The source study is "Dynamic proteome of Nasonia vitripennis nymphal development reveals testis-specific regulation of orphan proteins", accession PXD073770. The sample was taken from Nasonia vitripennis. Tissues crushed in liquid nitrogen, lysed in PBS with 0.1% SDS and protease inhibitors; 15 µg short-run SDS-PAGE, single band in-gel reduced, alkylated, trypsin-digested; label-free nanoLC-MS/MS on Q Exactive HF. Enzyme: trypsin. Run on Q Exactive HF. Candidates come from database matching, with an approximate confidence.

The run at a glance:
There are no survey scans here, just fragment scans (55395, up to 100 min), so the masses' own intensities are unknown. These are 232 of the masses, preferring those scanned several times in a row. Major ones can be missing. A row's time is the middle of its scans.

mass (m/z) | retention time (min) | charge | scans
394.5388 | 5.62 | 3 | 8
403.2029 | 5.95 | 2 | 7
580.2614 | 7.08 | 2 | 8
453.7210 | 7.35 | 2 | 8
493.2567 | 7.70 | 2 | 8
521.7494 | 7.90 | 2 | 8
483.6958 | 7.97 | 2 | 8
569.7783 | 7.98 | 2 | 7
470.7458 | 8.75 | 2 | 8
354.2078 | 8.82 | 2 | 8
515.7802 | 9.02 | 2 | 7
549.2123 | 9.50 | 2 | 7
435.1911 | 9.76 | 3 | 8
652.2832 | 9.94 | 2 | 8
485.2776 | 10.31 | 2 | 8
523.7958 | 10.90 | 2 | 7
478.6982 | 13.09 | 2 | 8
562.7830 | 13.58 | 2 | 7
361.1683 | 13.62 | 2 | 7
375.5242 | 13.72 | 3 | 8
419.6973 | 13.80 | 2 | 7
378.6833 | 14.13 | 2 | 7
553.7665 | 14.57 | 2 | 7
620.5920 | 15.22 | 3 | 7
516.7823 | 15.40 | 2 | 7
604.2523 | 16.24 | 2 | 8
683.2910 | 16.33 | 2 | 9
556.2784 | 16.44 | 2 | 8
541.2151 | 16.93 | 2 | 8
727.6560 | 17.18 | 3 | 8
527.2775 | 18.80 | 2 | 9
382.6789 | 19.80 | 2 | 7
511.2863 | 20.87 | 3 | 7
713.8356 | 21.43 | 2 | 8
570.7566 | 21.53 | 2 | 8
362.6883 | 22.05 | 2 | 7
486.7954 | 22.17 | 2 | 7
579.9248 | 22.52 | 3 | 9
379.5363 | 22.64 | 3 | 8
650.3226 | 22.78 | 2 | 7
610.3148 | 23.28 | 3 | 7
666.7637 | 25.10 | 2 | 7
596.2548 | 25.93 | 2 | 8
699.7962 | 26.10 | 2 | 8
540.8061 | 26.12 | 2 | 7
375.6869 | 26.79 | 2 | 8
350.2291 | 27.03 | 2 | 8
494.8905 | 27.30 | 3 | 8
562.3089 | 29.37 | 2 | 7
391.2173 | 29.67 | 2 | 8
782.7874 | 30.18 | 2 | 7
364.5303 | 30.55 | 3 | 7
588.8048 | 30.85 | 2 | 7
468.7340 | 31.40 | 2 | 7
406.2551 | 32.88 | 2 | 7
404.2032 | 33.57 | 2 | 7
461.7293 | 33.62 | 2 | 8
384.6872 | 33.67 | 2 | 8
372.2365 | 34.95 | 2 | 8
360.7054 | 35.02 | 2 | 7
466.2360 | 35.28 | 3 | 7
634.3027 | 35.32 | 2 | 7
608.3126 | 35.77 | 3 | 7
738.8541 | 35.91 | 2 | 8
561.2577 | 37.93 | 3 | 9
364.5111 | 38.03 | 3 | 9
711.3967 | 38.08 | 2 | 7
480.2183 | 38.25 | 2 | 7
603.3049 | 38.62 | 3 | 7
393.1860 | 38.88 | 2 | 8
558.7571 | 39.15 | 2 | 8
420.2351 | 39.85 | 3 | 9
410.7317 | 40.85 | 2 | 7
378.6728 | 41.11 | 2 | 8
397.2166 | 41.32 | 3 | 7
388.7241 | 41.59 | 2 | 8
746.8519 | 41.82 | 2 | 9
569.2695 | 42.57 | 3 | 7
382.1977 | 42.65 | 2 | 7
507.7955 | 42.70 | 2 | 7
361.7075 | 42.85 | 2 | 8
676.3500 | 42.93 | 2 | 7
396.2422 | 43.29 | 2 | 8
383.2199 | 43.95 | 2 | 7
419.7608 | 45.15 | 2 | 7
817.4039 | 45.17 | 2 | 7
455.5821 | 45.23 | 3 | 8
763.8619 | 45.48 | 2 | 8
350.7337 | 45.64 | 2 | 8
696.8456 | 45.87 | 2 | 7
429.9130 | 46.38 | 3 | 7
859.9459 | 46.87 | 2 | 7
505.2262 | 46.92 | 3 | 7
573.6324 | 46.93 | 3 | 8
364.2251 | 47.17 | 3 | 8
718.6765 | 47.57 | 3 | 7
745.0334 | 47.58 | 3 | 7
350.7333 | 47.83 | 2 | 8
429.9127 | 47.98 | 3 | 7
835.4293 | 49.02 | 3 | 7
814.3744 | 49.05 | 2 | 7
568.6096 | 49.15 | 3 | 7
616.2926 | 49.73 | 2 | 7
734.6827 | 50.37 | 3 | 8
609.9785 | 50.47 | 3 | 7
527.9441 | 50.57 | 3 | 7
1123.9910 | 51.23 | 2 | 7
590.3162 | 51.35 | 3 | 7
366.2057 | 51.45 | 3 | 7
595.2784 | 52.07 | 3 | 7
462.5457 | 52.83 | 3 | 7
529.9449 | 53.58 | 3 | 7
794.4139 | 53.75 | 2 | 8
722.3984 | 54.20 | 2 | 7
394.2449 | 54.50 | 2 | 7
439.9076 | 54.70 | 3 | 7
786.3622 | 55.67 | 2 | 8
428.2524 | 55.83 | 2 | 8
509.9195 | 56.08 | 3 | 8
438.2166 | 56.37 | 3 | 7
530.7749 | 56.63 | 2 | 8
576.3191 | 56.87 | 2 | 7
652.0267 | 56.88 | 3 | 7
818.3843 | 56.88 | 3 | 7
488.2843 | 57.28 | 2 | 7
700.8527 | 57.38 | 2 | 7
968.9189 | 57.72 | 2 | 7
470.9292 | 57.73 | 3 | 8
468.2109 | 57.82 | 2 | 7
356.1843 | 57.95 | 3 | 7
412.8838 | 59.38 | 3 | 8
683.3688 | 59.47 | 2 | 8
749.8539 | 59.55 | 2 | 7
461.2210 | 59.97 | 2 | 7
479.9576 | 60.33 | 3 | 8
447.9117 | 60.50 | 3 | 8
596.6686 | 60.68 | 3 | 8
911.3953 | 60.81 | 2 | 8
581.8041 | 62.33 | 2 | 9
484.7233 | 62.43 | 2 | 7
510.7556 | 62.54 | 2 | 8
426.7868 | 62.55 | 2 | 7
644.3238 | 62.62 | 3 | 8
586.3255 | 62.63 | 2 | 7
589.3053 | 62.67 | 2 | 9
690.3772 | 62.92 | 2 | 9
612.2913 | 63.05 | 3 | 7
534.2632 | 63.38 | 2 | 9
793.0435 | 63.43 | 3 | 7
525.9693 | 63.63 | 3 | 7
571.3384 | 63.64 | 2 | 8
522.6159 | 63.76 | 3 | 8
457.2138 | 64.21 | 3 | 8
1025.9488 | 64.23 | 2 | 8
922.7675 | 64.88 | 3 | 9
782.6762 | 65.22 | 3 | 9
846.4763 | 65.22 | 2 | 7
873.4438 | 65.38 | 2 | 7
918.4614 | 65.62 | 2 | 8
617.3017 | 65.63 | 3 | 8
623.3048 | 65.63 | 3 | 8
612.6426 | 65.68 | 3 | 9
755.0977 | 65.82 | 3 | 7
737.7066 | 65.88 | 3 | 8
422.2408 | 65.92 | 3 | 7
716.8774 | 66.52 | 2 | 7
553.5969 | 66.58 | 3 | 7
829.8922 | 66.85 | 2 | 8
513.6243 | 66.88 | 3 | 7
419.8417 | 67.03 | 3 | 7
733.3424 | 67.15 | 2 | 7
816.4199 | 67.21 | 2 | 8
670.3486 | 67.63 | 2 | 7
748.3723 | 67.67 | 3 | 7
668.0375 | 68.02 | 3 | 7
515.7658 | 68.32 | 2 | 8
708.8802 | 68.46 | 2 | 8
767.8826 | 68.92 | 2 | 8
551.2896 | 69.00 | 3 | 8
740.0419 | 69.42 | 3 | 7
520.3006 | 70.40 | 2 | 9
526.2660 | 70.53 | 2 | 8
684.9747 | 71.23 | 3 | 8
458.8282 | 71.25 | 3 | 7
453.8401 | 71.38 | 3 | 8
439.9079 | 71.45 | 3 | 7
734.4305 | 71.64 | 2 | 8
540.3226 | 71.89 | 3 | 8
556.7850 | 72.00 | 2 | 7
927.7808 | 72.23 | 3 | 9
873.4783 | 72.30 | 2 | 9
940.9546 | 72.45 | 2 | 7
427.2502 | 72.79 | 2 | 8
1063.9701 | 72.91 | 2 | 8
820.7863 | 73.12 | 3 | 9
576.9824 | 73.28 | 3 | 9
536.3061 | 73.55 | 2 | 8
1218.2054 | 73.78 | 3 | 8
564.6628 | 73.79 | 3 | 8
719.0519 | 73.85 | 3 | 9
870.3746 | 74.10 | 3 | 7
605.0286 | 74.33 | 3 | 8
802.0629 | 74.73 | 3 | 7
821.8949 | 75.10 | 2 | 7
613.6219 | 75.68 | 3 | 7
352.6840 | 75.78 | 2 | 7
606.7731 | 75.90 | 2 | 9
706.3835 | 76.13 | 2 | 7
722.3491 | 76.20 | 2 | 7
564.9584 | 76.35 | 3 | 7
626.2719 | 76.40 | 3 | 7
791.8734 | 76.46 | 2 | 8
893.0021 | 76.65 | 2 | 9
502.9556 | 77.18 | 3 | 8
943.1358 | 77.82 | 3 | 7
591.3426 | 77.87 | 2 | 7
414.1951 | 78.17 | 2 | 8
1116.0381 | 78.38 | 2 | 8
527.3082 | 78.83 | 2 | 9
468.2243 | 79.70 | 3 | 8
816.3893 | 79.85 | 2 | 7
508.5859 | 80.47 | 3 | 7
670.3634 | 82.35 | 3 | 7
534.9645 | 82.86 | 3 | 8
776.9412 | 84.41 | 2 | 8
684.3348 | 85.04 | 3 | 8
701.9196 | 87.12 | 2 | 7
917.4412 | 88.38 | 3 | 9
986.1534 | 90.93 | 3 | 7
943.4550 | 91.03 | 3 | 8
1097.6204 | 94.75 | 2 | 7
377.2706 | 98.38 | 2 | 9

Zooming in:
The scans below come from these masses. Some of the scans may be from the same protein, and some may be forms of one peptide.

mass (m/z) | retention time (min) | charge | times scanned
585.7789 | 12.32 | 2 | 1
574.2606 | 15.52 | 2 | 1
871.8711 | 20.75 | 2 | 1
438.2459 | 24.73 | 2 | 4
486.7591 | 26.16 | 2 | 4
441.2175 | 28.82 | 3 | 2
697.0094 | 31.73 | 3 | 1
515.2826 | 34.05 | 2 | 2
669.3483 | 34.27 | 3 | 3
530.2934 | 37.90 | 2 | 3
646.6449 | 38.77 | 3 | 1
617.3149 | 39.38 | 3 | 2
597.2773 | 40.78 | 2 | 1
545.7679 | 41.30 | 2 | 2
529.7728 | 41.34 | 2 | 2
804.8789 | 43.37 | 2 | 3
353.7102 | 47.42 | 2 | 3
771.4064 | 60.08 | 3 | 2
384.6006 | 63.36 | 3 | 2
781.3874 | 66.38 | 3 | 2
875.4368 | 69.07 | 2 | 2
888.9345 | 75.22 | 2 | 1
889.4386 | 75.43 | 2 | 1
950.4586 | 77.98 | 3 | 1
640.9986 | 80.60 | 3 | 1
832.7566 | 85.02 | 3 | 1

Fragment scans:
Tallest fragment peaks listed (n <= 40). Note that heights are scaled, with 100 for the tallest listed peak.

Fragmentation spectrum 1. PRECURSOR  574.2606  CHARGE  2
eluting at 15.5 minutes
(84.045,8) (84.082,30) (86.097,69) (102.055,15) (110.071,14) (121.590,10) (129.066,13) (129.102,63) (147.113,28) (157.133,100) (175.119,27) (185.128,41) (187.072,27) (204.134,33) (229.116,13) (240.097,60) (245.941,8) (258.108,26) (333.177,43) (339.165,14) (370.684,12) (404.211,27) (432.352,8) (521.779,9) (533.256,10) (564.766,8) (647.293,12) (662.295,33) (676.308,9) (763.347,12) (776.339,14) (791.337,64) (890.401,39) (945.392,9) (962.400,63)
Explained peaks: y1 +K at 147.113; y2 +G at 204.134; y3 +E at 333.177; y4 +A at 404.211; y5 +E at 533.256; y6 +E at 662.295; y7 +E at 791.337; y8 +V at 890.401; b2 +EQ at 258.108; y1-H2O at 129.102; b2-H2O at 240.097; b3-H2O at 339.165; a1 at 102.055; internal-EG at 187.072; internal-VE at 229.116; imm(E-H2O) at 84.045; imm(K-NH3) at 84.082
Proposed peptide: EQVEEEAEGK - confident, 99%
Source protein: Myosin heavy chain, muscle (A0A7M7QTN5)

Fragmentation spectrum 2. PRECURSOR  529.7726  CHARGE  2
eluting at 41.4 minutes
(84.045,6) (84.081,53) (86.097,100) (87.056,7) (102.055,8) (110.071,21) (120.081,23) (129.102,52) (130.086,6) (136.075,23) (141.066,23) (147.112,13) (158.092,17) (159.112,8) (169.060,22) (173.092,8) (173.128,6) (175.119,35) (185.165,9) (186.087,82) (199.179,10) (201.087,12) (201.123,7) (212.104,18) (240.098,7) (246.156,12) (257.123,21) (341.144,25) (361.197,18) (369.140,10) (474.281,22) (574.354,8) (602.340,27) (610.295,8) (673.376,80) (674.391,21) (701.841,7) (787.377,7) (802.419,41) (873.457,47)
Explained peaks: y1 +R at 175.119; y2 +W at 361.197; y3 +L at 474.281; y4 +Q at 602.340; y5 +A at 673.376; y6 +E at 802.419; y7 +A at 873.457; b2 +AN at 186.087; b3 +A at 257.123; b2-NH3 at 169.060; b3-NH3 at 240.098; b4-NH3 at 369.140; a2 at 158.092; internal-AE-CO at 173.092; internal-AE at 201.087; imm(E-H2O) at 84.045; imm(L/I) at 86.097; imm(N) at 87.056; imm(E) at 102.055
Proposed peptide: ANAEAQLWR - confident, 99%
Source protein: Myosin heavy chain, muscle (A0A7M7QTN5)

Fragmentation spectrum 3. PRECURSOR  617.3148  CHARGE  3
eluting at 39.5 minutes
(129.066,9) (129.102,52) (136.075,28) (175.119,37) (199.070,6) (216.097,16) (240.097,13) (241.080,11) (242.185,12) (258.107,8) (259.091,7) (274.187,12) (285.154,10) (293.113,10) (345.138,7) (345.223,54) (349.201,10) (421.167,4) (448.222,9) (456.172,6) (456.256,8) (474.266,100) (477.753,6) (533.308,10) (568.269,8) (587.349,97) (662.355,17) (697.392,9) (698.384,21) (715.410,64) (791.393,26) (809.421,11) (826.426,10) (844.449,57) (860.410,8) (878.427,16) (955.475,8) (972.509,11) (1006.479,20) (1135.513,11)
Explained peaks: y1 +R at 175.119; y2 +V at 274.187; y3 +A at 345.223; y4 +E at 474.266; y5 +L at 587.349; y6 +Q at 715.410; y7 +E at 844.449; y8 +Q at 972.509; b2 +LK at 242.185; b5 +GAY at 533.308; b6 +E at 662.355; b7 +E at 791.393; b8 +S at 878.427; b9 +Q at 1006.479; b10 +E at 1135.513; b10++ at 568.269; y4-H2O at 456.256; y6-H2O at 697.392; y6-NH3 at 698.384; y6-H2O++ at 349.201; y8-NH3 at 955.475; y8-H2O++ at 477.753; b8-H2O at 860.410; internal-GA at 129.066; internal-SQ at 216.097; internal-QE-H2O at 240.097; internal-EE-H2O at 241.080; internal-QE at 258.107; internal-EE at 259.091; internal-YE at 293.113; internal-ESQ at 345.138; imm(Y) at 136.075
Proposed peptide: LKGAYEESQEQLEAVR - confident, 98%
Source protein: Myosin heavy chain, muscle (A0A7M7QTN5)

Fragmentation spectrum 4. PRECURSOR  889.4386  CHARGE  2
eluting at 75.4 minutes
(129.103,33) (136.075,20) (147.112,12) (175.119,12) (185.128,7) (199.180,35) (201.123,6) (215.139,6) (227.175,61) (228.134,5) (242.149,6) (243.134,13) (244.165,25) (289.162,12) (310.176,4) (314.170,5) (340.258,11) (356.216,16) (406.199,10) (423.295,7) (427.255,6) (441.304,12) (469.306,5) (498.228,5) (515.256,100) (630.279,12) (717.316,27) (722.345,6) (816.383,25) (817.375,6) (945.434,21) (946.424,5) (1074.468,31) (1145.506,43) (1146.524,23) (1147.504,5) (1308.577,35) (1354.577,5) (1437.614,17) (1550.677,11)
Explained peaks: y1 +R at 175.119; y2 +N at 289.162; y4 +PE at 515.256; y5 +D at 630.279; y6 +S at 717.316; y7 +V at 816.383; y8 +E at 945.434; y9 +E at 1074.468; y10 +A at 1145.506; y11 +Y at 1308.577; y12 +E at 1437.614; b2 +LL at 227.175; b3 +L at 340.258; b4 +E at 469.306; y4-NH3 at 498.228; a2 at 199.180; a4 at 441.304; internal-LE-CO at 215.139; internal-LE at 243.134; internal-LLE at 356.216; internal-LEY at 406.199; imm(Y) at 136.075
Proposed peptide: LLLEYAEEVSDPENR picked at isotope +1 - confident, 99%
Source protein: Protein kintoun (A0A7M7G7D8)

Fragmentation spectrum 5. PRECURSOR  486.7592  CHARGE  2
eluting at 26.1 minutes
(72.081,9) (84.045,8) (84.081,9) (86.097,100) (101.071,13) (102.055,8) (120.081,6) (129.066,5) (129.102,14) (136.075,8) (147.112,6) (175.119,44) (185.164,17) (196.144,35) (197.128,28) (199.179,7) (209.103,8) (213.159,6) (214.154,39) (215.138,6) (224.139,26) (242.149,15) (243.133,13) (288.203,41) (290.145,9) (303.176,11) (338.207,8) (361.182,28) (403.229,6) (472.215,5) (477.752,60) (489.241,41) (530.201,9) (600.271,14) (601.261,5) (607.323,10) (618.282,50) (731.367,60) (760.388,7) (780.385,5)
Explained peaks: y1 +R at 175.119; y2 +D at 290.145; y3 +A at 361.182; y4 +Q at 489.241; y5 +E at 618.282; y6 +L at 731.367; b2 +QL at 242.149; y4-NH3 at 472.215; y5-H2O at 600.271; y5-NH3 at 601.261; b2-H2O at 224.139; b3-NH3 at 338.207; b7-H2O at 780.385; a1 at 101.071; a2 at 214.154; precursor-H2O++ at 477.752; internal-LE-CO at 215.138; internal-LE at 243.133; imm(E-H2O) at 84.045; imm(L/I) at 86.097; imm(E) at 102.055
Proposed peptide: QLLEQADR - confident, 99%
Source protein: Myosin heavy chain, muscle (A0A7M7QTN5)

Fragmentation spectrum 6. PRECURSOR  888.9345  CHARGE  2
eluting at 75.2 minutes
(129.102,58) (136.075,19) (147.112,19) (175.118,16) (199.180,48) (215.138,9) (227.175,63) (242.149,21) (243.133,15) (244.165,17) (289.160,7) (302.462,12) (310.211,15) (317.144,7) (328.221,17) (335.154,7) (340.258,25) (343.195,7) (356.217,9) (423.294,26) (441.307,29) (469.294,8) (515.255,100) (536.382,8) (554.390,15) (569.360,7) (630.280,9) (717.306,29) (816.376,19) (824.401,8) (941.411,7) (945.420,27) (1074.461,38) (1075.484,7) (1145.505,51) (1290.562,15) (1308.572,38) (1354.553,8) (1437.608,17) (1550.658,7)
Explained peaks: y1 +R at 175.118; y2 +N at 289.160; y4 +PE at 515.255; y5 +D at 630.280; y6 +S at 717.306; y7 +V at 816.376; y8 +E at 945.420; y9 +E at 1074.461; y10 +A at 1145.505; y11 +Y at 1308.572; y12 +E at 1437.608; b2 +LL at 227.175; b3 +L at 340.258; b4 +E at 469.294; y11-H2O at 1290.562; a2 at 199.180; a4 at 441.307; internal-LE-CO at 215.138; internal-LE at 243.133; internal-LLE at 356.217; imm(Y) at 136.075
Proposed peptide: LLLEYAEEVSDPENR - confident, 99%
Source protein: Protein kintoun (A0A7M7G7D8)

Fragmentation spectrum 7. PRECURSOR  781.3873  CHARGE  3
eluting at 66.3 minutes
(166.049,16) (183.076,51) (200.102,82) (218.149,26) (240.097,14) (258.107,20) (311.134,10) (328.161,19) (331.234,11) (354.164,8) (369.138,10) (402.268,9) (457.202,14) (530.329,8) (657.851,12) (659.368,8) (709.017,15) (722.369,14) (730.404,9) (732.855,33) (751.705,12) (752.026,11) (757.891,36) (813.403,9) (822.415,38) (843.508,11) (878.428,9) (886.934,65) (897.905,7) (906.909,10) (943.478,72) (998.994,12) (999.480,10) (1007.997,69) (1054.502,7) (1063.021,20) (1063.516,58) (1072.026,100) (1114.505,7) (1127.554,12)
Explained peaks: y2 +AK at 218.149; y3 +I at 331.234; y4 +A at 402.268; y5 +Q at 530.329; y6 +E at 659.368; y7 +A at 730.404; y12++ at 657.851; y13++ +E at 722.369; y14++ +A at 757.891; y15++ +E at 822.415; y16++ +E at 886.934; y17++ +L at 943.478; y18++ +E at 1007.997; y19++ +Q at 1072.026; b2 +AQ at 200.102; b3 +Q at 328.161; b4 +E at 457.202; b16++ at 906.909; y15-H2O++ at 813.403; y16-NH3++ at 878.428; y18-H2O++ at 998.994; y18-NH3++ at 999.480; y19-NH3++ at 1063.516; y20-NH3++ at 1127.554; b2-NH3 at 183.076; b3-NH3 at 311.134; b16-H2O++ at 897.905; b19-NH3++ at 1054.502; internal-QE-H2O at 240.097; internal-QE at 258.107
Proposed peptide: AQQELEEAEERADLAEQAIAK - confident, 99%
Source protein: Myosin heavy chain, muscle (A0A7M7QTN5)

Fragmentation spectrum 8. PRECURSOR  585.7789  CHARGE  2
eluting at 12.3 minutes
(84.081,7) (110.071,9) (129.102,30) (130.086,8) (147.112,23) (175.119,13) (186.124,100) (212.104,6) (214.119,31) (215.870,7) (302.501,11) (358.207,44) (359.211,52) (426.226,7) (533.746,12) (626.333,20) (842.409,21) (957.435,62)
Explained peaks: y1 +R at 175.119; y3 +NH at 426.226; y5 +SI at 626.333; y7 +SE at 842.409; y8 +D at 957.435; b2 +NV at 214.119; a2 at 186.124; imm(H) at 110.071
Proposed peptide: NVDSESINHR - confident, 99%
Source protein: Protein kintoun (A0A7M7G7D8)

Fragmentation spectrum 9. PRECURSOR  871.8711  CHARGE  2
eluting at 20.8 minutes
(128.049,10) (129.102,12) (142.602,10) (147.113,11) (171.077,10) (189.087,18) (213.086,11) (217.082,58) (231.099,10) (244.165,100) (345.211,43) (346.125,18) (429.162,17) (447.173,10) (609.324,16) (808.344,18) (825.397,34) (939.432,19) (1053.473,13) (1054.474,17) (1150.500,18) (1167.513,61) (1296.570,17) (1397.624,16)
Explained peaks: y1 +K at 147.113; y2 +P at 244.165; y3 +T at 345.211; y5 +YT at 609.324; y7 +SE at 825.397; y8 +N at 939.432; y9 +N at 1053.473; y11 +EN at 1296.570; y12 +T at 1397.624; b2 +TD at 217.082; b3 +E at 346.125; b4 +T at 447.173; y1-H2O at 129.102; y10-NH3 at 1150.500; b4-H2O at 429.162; a2 at 189.087; internal-ET-H2O at 213.086; internal-ET at 231.099; y9 iso1 at 1054.474
Proposed peptide: TDETENNNSEYTTPK - confident, 99%
Source protein: Protein kintoun (A0A7M7G7D8)

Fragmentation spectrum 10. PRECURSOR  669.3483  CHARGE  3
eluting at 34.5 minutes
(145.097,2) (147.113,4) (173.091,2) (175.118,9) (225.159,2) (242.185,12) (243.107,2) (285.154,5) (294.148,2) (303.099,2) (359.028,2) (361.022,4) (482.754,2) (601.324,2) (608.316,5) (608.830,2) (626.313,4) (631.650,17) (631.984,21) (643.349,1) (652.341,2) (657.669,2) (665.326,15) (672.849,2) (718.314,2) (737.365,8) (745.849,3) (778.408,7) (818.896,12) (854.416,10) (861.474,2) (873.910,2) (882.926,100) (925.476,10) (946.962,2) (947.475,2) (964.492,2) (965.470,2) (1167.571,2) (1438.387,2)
Explained peaks: y1 +R at 175.118; y11++ at 672.849; y12++ +E at 737.365; y13++ +Y at 818.896; y14++ +A at 854.416; y15++ +G at 882.926; y16+++ +K at 631.650; b2 +LK at 242.185; b2-NH3 at 225.159; y16+++ iso1 at 631.984
Proposed peptide: LKGAYEESQEQLEAVRR - confident, 99%
Source protein: Myosin heavy chain, muscle (A0A7M7QTN5)
Probably co-isolated: ATGGQFIGSQVM[+15.9949]K/2 at m/z 670.34, with y1 at 147.113; b2 at 173.091; y2 at 294.148; y6 at 665.326; y7 at 778.408; y8 at 925.476; y11 at 1167.571

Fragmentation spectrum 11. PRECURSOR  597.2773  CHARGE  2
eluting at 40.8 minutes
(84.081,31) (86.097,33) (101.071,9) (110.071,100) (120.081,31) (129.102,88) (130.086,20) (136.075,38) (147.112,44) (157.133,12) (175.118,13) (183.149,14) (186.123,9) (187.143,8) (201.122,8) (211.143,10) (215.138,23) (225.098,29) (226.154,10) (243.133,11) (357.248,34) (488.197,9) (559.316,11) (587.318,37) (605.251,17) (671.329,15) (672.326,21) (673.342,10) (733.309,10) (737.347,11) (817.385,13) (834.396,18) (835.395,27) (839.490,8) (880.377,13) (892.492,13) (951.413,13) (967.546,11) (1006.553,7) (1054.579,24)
Explained peaks: y1 +R at 175.118; y5 at 605.251; y6 +Q at 733.309; y7 +F at 880.377; y8 +A at 951.413; b2 +EL at 243.133; a2 at 215.138; imm(L/I) at 86.097; imm(Q) at 101.071; imm(F) at 120.081
Proposed peptide: ELAFQADEDR - confident, 99%
Source protein: Myosin heavy chain, muscle (A0A7M7QTN5)

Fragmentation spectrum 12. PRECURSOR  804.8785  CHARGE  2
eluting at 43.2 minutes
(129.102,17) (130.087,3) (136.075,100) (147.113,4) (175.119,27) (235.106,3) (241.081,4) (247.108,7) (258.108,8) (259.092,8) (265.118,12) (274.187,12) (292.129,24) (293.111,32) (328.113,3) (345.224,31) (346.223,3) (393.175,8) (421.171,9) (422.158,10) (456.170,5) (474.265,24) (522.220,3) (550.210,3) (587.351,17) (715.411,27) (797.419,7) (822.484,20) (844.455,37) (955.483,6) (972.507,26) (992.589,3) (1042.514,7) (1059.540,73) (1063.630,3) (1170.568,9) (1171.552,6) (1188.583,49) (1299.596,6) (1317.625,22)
Against scan 3, this peptide measures about 241.18 Da lighter. Recurring here: scan 3's y1, y2, y3, y4, y5, y6, y7 and y8. Moved by the same mass: scan 3's b5 to 292.129 (b3 here), b6 to 421.171 (b4 here), b7 to 550.210 (b5 here).
Explained peaks: y1 +R at 175.119; y2 +V at 274.187; y3 +A at 345.224; y4 +E at 474.265; y5 +L at 587.351; y6 +Q at 715.411; y7 +E at 844.455; y8 +Q at 972.507; y9 +S at 1059.540; y10 +E at 1188.583; y11 +E at 1317.625; b3 +GAY at 292.129; b4 +E at 421.171; b5 +E at 550.210; y8-NH3 at 955.483; y9-NH3 at 1042.514; y10-H2O at 1170.568; y10-NH3 at 1171.552; a4 at 393.175; a5 at 522.220; internal-AY at 235.106; internal-EE-H2O at 241.081; internal-QE at 258.108; internal-EE at 259.092; internal-YE-CO at 265.118; internal-YE at 293.111; internal-YEE at 422.158; imm(Y) at 136.075
Proposed peptide: GAYEESQEQLEAVR - confident, 99%
Source protein: Myosin heavy chain, muscle (A0A7M7QTN5)

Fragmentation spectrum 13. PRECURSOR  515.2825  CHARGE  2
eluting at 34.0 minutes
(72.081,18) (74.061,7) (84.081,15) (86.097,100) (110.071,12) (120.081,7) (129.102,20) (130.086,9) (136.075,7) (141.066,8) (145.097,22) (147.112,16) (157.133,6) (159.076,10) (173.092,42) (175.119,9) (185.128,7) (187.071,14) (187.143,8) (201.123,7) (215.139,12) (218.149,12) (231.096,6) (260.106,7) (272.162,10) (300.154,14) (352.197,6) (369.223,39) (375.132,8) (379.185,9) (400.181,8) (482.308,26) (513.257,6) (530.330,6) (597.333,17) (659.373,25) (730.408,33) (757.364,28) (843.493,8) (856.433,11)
Relative to scan 7, the neutral mass is about 1312.59 Da lighter. Recurring here: that scan's y2, y5, y6 and y7.
Explained peaks: y1 +K at 147.112; y2 +A at 218.149; y5 +QAI at 530.330; y6 +E at 659.373; y7 +A at 730.408; y8 +L at 843.493; b2 +AD at 187.071; b3 +L at 300.154; y1-H2O at 129.102; y1-NH3 at 130.086; y2-NH3 at 201.123; a2 at 159.076; a3 at 272.162; internal-LA-CO at 157.133; internal-LA at 185.128; internal-AEQA at 400.181; imm(K-NH3) at 84.081; imm(L/I) at 86.097
Proposed peptide: ADLAEQAIAK - confident, 99%
Source protein: Myosin heavy chain, muscle (A0A7M7QTN5)
Probably co-isolated: TAVC[+57.0215]DIPPR/2 at m/z 514.76, with b2 at 173.092; y1 at 175.119; y3 at 369.223; y4 at 482.308; y5 at 597.333; y6 at 757.364; y7 at 856.433

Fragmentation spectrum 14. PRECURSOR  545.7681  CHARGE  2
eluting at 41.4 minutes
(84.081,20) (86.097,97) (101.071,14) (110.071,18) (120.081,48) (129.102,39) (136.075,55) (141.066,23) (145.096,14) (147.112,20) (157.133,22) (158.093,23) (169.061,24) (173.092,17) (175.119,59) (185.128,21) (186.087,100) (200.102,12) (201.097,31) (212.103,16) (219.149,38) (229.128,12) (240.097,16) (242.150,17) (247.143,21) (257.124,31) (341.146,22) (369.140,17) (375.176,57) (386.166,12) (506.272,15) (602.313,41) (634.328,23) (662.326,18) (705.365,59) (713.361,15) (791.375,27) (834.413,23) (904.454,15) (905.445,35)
Compared with scan 2, this peptide measures about 31.99 Da heavier. The peaks in common include scan 2's b2, b3 and y1. Shifted by that mass: scan 2's y3 to 506.272, y4 to 634.328, y5 to 705.365, y6 to 834.413, y7 to 905.445.
Explained peaks: y1 +R at 175.119; y3 +LW[+31.9898] at 506.272; y4 +Q at 634.328; y5 +A at 705.365; y6 +E at 834.413; y7 +A at 905.445; b2 +AN at 186.087; b3 +A at 257.124; b4 +E at 386.166; y2-H2O at 375.176; b2-NH3 at 169.061; b3-NH3 at 240.097; b4-NH3 at 369.140; a2 at 158.093; a3 at 229.128; internal-AQ at 200.102; internal-QL at 242.150; imm(L/I) at 86.097; imm(Q) at 101.071
Proposed peptide: ANAEAQLW[+31.9898]R - probable, 90%
Source protein: Myosin heavy chain, muscle (A0A7M7QTN5)

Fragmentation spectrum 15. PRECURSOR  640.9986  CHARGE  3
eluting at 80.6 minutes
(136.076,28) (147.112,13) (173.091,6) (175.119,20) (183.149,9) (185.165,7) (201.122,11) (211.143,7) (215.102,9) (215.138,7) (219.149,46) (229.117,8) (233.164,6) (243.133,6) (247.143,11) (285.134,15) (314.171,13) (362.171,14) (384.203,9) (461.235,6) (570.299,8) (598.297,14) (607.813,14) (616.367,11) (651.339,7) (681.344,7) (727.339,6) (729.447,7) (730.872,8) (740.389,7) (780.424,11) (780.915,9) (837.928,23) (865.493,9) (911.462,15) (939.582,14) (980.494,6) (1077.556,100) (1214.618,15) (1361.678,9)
Explained peaks: y1 +R at 175.119; y5 at 651.339; y7 +TL at 865.493; y8 +D at 980.494; y9 +P at 1077.556; y10 +H at 1214.618; y10++ at 607.813; y11 +F at 1361.678; y11++ at 681.344; y12++ +V at 730.872; y13++ +V at 780.424; y14++ +D at 837.928; y15++ +F at 911.462; b2 +VF at 247.143; b3 +D at 362.171; b4 +V at 461.235; a2 at 219.149; internal-DV at 215.102; internal-TL at 215.138; internal-FH at 285.134; internal-DVV at 314.171; internal-VFH at 384.203; imm(Y) at 136.076
Proposed peptide: VFDVVFHPDTLYLAER - confident, 99%
Source protein: Protein kintoun (A0A7M7G7D8)

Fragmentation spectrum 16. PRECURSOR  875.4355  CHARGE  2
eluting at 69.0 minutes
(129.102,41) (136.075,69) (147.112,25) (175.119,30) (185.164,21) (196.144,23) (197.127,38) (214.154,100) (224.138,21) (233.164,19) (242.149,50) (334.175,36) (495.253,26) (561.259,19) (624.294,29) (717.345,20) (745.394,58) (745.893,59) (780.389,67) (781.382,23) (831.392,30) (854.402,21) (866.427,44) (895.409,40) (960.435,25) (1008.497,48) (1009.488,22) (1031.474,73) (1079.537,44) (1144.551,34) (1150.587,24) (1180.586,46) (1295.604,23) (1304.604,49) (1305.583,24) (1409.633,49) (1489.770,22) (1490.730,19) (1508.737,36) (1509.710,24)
Explained peaks: y1 +K at 147.112; y4 +NSF at 495.253; y5 +E at 624.294; y7 +GV at 780.389; y8 +D at 895.409; y9 +L at 1008.497; y10 +A at 1079.537; y11 +T at 1180.586; y12 +D at 1295.604; y13 +N at 1409.633; y14 +V at 1508.737; b2 +QI at 242.149; y1-H2O at 129.102; y14-H2O at 1490.730; b2-H2O at 224.138; b10-H2O at 1009.488; a2 at 214.154; precursor-H2O++ at 866.427
Proposed peptide: QIVNDTALDGVENSFK - confident, 99%
Source protein: Protein kintoun (A0A7M7G7D8)

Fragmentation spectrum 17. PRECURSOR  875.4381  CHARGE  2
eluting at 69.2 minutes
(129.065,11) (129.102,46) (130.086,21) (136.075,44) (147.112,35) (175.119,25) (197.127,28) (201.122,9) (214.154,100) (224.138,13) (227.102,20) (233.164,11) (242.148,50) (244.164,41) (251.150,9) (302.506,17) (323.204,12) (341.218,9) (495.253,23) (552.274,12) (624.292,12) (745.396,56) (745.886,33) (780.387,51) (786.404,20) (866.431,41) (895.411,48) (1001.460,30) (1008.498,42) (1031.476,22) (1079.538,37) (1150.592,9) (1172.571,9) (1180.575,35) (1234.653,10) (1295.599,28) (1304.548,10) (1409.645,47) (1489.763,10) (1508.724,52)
Same precursor as scan 16 and at about the same time. The peaks in common include scan 16's y7, y8, y9, y10, y11, y12, y13 and y14.
Explained peaks: y1 +K at 147.112; y4 +NSF at 495.253; y5 +E at 624.292; y7 +GV at 780.387; y8 +D at 895.411; y9 +L at 1008.498; y10 +A at 1079.538; y11 +T at 1180.575; y12 +D at 1295.599; y13 +N at 1409.645; y14 +V at 1508.724; b2 +QI at 242.148; b3 +V at 341.218; y1-H2O at 129.102; y1-NH3 at 130.086; b2-H2O at 224.138; b3-H2O at 323.204; b5-H2O at 552.274; a2 at 214.154; precursor-H2O++ at 866.431
Proposed peptide: QIVNDTALDGVENSFK - confident, 99%
Source protein: Protein kintoun (A0A7M7G7D8)

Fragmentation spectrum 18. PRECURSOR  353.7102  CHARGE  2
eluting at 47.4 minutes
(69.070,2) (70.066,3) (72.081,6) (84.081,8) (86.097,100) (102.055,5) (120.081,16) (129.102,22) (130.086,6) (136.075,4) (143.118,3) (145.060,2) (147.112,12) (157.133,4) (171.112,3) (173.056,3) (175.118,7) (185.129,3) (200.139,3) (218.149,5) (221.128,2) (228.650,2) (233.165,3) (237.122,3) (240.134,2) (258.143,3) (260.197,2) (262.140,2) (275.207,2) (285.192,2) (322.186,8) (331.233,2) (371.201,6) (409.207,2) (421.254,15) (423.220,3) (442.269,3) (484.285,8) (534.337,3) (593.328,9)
Explained peaks: -
Proposed peptide: no reliable match

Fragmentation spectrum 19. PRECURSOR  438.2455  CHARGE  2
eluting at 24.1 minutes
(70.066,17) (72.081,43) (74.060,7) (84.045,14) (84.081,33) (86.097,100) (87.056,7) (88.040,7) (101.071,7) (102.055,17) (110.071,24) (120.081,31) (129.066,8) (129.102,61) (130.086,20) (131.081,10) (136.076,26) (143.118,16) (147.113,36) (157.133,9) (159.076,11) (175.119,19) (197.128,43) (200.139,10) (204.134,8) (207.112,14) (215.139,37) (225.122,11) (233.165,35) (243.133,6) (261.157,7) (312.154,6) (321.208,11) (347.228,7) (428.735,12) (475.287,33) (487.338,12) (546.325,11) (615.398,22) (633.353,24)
Explained peaks: y1 +K at 147.113; y3 +SI at 347.228; y5 +GA at 475.287; y6 +A at 546.325; y7 +S at 633.353; b2 +EL at 243.133; y1-H2O at 129.102; y1-NH3 at 130.086; b2-H2O at 225.122; b3-H2O at 312.154; a1 at 102.055; a2 at 215.139; imm(E-H2O) at 84.045; imm(K-NH3) at 84.081; imm(L/I) at 86.097
Proposed peptide: ELSAGASIK - confident, 99%
Source protein: Protein kintoun (A0A7M7G7D8)

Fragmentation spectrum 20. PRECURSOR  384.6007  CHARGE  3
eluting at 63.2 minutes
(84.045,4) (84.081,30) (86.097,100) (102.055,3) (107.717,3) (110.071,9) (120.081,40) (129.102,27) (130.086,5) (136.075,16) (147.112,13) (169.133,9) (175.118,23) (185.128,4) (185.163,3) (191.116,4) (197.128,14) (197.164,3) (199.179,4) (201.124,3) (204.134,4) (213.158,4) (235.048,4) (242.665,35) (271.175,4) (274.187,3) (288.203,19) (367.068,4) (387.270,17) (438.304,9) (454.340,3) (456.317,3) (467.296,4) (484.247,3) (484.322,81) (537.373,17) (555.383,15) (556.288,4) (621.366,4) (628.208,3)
Explained peaks: y1 +R at 175.118; y2 +I at 288.203; y3 +V at 387.270; y4 +P at 484.322; y4++ at 242.665; b4 at 454.340; b5 +T at 555.383; y2-NH3 at 271.175; y4-NH3 at 467.296; b3-H2O++ at 169.133; b5-H2O at 537.373; internal-IV-CO at 185.163; internal-PV at 197.128; internal-VT at 201.124; internal-IV at 213.158; imm(K-NH3) at 84.081; imm(L/I) at 86.097
Proposed peptide: KLIVTLPVIR - confident, 99%
Source protein: Protein kintoun (A0A7M7G7D8)

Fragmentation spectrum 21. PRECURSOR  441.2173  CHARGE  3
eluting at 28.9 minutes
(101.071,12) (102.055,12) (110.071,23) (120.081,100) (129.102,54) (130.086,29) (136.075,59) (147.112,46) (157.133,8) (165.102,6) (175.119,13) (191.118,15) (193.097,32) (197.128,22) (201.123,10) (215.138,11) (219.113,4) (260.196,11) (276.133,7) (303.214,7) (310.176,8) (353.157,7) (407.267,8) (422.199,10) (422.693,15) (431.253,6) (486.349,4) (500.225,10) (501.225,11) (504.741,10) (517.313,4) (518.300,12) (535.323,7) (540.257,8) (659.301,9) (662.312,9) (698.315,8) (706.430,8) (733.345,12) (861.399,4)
Relative to scan 11, the neutral mass is about 128.09 Da heavier. Moved by the same mass: that scan's y1 to 303.214 (y2 here), y5 to 733.345 (y6 here), y6 to 861.399 (y7 here).
Explained peaks: y1 +K at 147.112; y2 +R at 303.214; y5 +DED at 662.312; y6 +A at 733.345; y7 +Q at 861.399; y8++ +F at 504.741; y9++ +A at 540.257; y1-H2O at 129.102; y1-NH3 at 130.086; y7-H2O++ at 422.199; y7-NH3++ at 422.693; a1 at 102.055; a2 at 215.138; internal-AF-CO at 191.118; internal-AF at 219.113; internal-FQ at 276.133; imm(Q) at 101.071; imm(F) at 120.081
Proposed peptide: ELAFQADEDRK - confident, 99%
Source protein: Myosin heavy chain, muscle (A0A7M7QTN5)

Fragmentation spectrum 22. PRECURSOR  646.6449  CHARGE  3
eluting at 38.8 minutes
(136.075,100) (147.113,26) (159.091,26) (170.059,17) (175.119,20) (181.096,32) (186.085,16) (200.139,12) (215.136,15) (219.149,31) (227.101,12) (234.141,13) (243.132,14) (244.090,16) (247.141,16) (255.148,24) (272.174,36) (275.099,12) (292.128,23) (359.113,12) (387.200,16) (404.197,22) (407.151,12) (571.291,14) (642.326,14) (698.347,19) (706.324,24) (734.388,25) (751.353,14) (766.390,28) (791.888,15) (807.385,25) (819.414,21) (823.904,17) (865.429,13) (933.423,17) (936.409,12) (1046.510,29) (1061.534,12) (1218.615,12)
Explained peaks: y1 +K at 147.113; y7 at 751.353; y14++ at 766.390; y15++ +D at 823.904; b2 +YQ at 292.128; b3 +D at 407.151; y14-CH4SO++ at 734.388; b2-NH3 at 275.099; internal-ADG at 244.090; imm(Y) at 136.075
Proposed peptide: YQDPSEPEKITADGIM[+15.9949]K - probable, 90%
Source protein: Defective in cullin neddylation protein (A0A7M7G708)

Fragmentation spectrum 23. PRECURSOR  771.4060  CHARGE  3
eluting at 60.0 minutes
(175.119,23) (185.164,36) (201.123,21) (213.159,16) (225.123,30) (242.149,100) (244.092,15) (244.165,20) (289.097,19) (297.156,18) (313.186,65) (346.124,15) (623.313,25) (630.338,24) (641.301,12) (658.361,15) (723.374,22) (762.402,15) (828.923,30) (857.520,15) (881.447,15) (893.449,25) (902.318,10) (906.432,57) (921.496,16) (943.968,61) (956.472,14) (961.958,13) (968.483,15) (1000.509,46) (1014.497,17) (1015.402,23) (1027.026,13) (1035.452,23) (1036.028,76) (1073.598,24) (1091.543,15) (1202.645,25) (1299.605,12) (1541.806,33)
Explained peaks: y1 +R at 175.119; y7 at 857.520; y9 +TD at 1073.598; y10 +E at 1202.645; y11++ +L at 658.361; y13 +PE at 1541.806; y14++ +D at 828.923; y15++ +E at 893.449; y16++ +T at 943.968; y17++ +L at 1000.509; y18++ +A at 1036.028; b2 +LQ at 242.149; b3 +A at 313.186; y13-H2O++ at 762.402; y18-H2O++ at 1027.026; y19-NH3++ at 1091.543; b2-NH3 at 225.123; internal-VI-CO at 185.164; internal-VI at 213.159; internal-TED at 346.124
Proposed peptide: LQALTEDPELETDKNVEVIR - confident, 99%
Source protein: Protein kintoun (A0A7M7G7D8)

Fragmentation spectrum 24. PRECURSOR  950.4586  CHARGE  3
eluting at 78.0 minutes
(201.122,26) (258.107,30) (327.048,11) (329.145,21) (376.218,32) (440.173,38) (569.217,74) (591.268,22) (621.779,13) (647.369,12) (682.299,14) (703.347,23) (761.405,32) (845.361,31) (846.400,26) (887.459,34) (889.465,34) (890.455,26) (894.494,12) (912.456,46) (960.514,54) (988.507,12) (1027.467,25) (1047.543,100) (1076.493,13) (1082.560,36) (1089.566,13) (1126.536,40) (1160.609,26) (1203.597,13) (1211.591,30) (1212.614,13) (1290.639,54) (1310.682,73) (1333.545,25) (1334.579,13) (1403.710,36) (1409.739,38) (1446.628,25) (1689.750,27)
Explained peaks: y4 at 376.218; y7 +ASI at 647.369; y8 +N at 761.405; y9 +Q at 889.465; y10 +A at 960.514; y11 +S at 1047.543; y12 +L at 1160.609; y14 +NE at 1403.710; y17++ +EQL at 887.459; b4 at 440.173; b5 +E at 569.217; b6 +L at 682.299; b12 at 1333.545; b13 +L at 1446.628; b15 +NE at 1689.750; b15++ at 845.361; y2-NH3 at 201.122; internal-EQ at 258.107; internal-AEQ at 329.145
Proposed peptide: [-17.0265]-QAEQELADAHEQLNELSAQNASISAAK - confident, 99%
Source protein: Myosin heavy chain, muscle (A0A7M7QTN5)

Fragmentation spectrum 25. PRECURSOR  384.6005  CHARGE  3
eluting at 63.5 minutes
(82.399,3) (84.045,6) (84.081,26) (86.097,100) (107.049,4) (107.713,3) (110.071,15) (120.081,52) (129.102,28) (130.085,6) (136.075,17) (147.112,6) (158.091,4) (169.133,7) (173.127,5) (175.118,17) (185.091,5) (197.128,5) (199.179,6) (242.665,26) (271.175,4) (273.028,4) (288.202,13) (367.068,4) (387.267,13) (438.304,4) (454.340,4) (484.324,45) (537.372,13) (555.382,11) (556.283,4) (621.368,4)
The same precursor as scan 20 and at about the same time. The peaks in common include that scan's b4, b5, y1, y2, y3, y4 and y4++.
Explained peaks: y1 +R at 175.118; y2 +I at 288.202; y3 +V at 387.267; y4 +P at 484.324; y4++ at 242.665; b4 at 454.340; b5 +T at 555.382; y1-NH3 at 158.091; y2-NH3 at 271.175; b3-H2O++ at 169.133; b5-H2O at 537.372; internal-PV at 197.128; imm(K-NH3) at 84.081; imm(L/I) at 86.097
Proposed peptide: KLIVTLPVIR - confident, 99%
Source protein: Protein kintoun (A0A7M7G7D8)

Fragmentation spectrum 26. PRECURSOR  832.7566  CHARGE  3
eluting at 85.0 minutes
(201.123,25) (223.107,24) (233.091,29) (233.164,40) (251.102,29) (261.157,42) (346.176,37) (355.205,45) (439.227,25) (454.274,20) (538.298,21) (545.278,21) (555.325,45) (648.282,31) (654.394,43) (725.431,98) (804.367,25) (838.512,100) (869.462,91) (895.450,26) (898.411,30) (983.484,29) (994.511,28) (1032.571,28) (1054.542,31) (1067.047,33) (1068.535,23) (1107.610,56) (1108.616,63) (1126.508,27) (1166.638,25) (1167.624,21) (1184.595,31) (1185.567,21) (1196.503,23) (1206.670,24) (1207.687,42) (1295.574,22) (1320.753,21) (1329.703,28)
Explained peaks: y3 +HAK at 355.205; y4 +V at 454.274; y5 +T at 555.325; y6 +V at 654.394; y7 +A at 725.431; y8 +L at 838.512; y11 +DNV at 1166.638; y12 +Y at 1329.703; y19++ at 1067.047; b2 +YS at 251.102; y2-NH3 at 201.123; y5-NH3 at 538.298; b2-H2O at 233.091; b3-H2O at 346.176; a2 at 223.107
Proposed peptide: YSLPAFTC[+57.0215]NLYDNVLAVTVHAK - probable, 90%
Source protein: Protein kintoun (A0A7M7G7D8)

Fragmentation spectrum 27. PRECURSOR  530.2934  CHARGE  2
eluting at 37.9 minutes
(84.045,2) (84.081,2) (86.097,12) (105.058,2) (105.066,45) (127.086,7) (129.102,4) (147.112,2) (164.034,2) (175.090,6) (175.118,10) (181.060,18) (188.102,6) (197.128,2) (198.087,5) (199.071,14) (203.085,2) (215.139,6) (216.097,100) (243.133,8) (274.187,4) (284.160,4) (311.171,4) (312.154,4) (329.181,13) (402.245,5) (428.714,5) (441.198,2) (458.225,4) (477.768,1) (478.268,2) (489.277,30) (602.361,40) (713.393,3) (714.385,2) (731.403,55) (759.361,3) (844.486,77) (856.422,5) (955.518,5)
Explained peaks: y1 +R at 175.118; y2 +V at 274.187; y3 +Q at 402.245; y4 +S at 489.277; y5 +L at 602.361; y6 +E at 731.403; y7 +L at 844.486; b2 +SQ at 216.097; b3 +L at 329.181; b4 +E at 458.225; y6-H2O at 713.393; y8-NH3 at 955.518; y8-H2O++ at 477.768; y8-NH3++ at 478.268; b2-H2O at 198.087; b2-NH3 at 199.071; b3-H2O at 311.171; b3-NH3 at 312.154; b4-NH3 at 441.198; a2 at 188.102; internal-LE-CO at 215.139; internal-LE at 243.133; imm(E-H2O) at 84.045; imm(L/I) at 86.097
Proposed peptide: SQLELSQVR - confident, 99%
Source protein: Myosin heavy chain, muscle (A0A7M7QTN5)

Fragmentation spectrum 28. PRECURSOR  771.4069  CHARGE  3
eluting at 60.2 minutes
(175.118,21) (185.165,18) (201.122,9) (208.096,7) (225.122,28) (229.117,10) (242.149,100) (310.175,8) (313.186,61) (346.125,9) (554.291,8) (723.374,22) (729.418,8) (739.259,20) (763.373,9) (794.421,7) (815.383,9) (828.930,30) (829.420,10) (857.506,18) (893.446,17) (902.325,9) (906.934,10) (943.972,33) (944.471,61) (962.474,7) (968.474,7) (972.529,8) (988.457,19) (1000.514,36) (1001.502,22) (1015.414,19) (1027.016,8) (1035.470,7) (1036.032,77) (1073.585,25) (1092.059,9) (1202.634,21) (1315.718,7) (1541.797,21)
Same precursor as scan 23 and at about the same time. The peaks in common include scan 23's y9, y10, y13, y14++, y15++, y16++, y17++ and y18++.
Explained peaks: y1 +R at 175.118; y6 at 729.418; y7 +K at 857.506; y8 +D at 972.529; y9 +T at 1073.585; y10 +E at 1202.634; y11 +L at 1315.718; y13 +PE at 1541.797; y14++ +D at 828.930; y15++ +E at 893.446; y16++ +T at 943.972; y17++ +L at 1000.514; y18++ +A at 1036.032; b2 +LQ at 242.149; b3 +A at 313.186; y18-H2O++ at 1027.016; b2-NH3 at 225.122; internal-VE-CO at 201.122; internal-VE at 229.117; internal-TED at 346.125; y16++ iso1 at 944.471
Proposed peptide: LQALTEDPELETDKNVEVIR - confident, 99%
Source protein: Protein kintoun (A0A7M7G7D8)

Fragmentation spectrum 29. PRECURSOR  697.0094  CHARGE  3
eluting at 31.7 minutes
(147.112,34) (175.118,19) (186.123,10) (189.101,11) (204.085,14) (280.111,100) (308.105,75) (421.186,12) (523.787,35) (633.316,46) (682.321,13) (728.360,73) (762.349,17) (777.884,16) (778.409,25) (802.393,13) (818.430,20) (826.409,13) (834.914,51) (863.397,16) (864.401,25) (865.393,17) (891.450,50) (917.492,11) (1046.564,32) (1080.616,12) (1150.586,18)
Explained peaks: y1 +K at 147.112; y6 at 633.316; y8 +GK at 818.430; y9 +V at 917.492; y14++ at 728.360; y15++ +V at 777.884; y16++ +N at 834.914; y17++ +L at 891.450; b2 +C[+57.0215]F at 308.105; b3 +L at 421.186; b16++ at 864.401; y16-NH3++ at 826.409; a2 at 280.111; internal-GK at 186.123
Proposed peptide: C[+57.0215]FLNVGQSEHVGKPSSTNK - confident, 99%
Source protein: Protein kintoun (A0A7M7G7D8)

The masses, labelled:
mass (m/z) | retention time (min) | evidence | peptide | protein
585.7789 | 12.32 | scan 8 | NVDSESINHR | Protein kintoun (A0A7M7G7D8)
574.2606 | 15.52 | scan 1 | EQVEEEAEGK | Myosin heavy chain, muscle (A0A7M7QTN5)
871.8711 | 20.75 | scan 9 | TDETENNNSEYTTPK | Protein kintoun (A0A7M7G7D8)
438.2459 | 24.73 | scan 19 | ELSAGASIK | Protein kintoun (A0A7M7G7D8)
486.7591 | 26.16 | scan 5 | QLLEQADR | Myosin heavy chain, muscle (A0A7M7QTN5)
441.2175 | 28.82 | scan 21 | ELAFQADEDRK | Myosin heavy chain, muscle (A0A7M7QTN5)
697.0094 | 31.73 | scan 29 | C[+57.0215]FLNVGQSEHVGKPSSTNK | Protein kintoun (A0A7M7G7D8)
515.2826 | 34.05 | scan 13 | ADLAEQAIAK | Myosin heavy chain, muscle (A0A7M7QTN5)
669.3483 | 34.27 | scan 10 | LKGAYEESQEQLEAVRR | Myosin heavy chain, muscle (A0A7M7QTN5)
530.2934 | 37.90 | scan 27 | SQLELSQVR | Myosin heavy chain, muscle (A0A7M7QTN5)
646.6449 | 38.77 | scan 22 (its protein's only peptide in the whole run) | YQDPSEPEKITADGIM[+15.9949]K | Defective in cullin neddylation protein (A0A7M7G708) (rests on one peptide)
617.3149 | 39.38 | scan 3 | LKGAYEESQEQLEAVR | Myosin heavy chain, muscle (A0A7M7QTN5)
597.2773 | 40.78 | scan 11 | ELAFQADEDR | Myosin heavy chain, muscle (A0A7M7QTN5)
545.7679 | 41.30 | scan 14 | ANAEAQLW[+31.9898]R | Myosin heavy chain, muscle (A0A7M7QTN5)
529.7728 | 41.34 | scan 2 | ANAEAQLWR | Myosin heavy chain, muscle (A0A7M7QTN5)
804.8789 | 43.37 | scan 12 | GAYEESQEQLEAVR | Myosin heavy chain, muscle (A0A7M7QTN5)
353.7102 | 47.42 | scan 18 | no label | -
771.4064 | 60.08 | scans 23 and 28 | LQALTEDPELETDKNVEVIR | Protein kintoun (A0A7M7G7D8)
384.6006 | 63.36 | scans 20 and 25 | KLIVTLPVIR | Protein kintoun (A0A7M7G7D8)
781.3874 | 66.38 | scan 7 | AQQELEEAEERADLAEQAIAK | Myosin heavy chain, muscle (A0A7M7QTN5)
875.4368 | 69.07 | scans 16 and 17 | QIVNDTALDGVENSFK | Protein kintoun (A0A7M7G7D8)
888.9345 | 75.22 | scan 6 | LLLEYAEEVSDPENR | Protein kintoun (A0A7M7G7D8)
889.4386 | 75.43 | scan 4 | LLLEYAEEVSDPENR picked at isotope +1 | Protein kintoun (A0A7M7G7D8)
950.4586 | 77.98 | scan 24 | [-17.0265]-QAEQELADAHEQLNELSAQNASISAAK | Myosin heavy chain, muscle (A0A7M7QTN5)
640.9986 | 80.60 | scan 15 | VFDVVFHPDTLYLAER | Protein kintoun (A0A7M7G7D8)
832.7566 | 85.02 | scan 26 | YSLPAFTC[+57.0215]NLYDNVLAVTVHAK | Protein kintoun (A0A7M7G7D8)

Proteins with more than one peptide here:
- Scans 1, 2, 3, 5, 7, 10, 11, 12, 13, 14, 21, 24 and 27: 12 peptides of Myosin heavy chain, muscle (A0A7M7QTN5). These scans cover residues 1347-1356, 1366-1374, 1486-1502, 1563-1571, 1692-1699, 1703-1729, 1851-1861 and 1901-1921 of its 1965 residues.
- Scans 4, 6, 8, 9, 15, 16, 17, 19, 20, 23, 25, 26, 28 and 29: 10 peptides of Protein kintoun (A0A7M7G7D8). These scans cover residues 36-50, 89-107, 145-160, 166-181, 259-273, 362-371, 456-487, 564-572 and 575-594 of its 849 residues.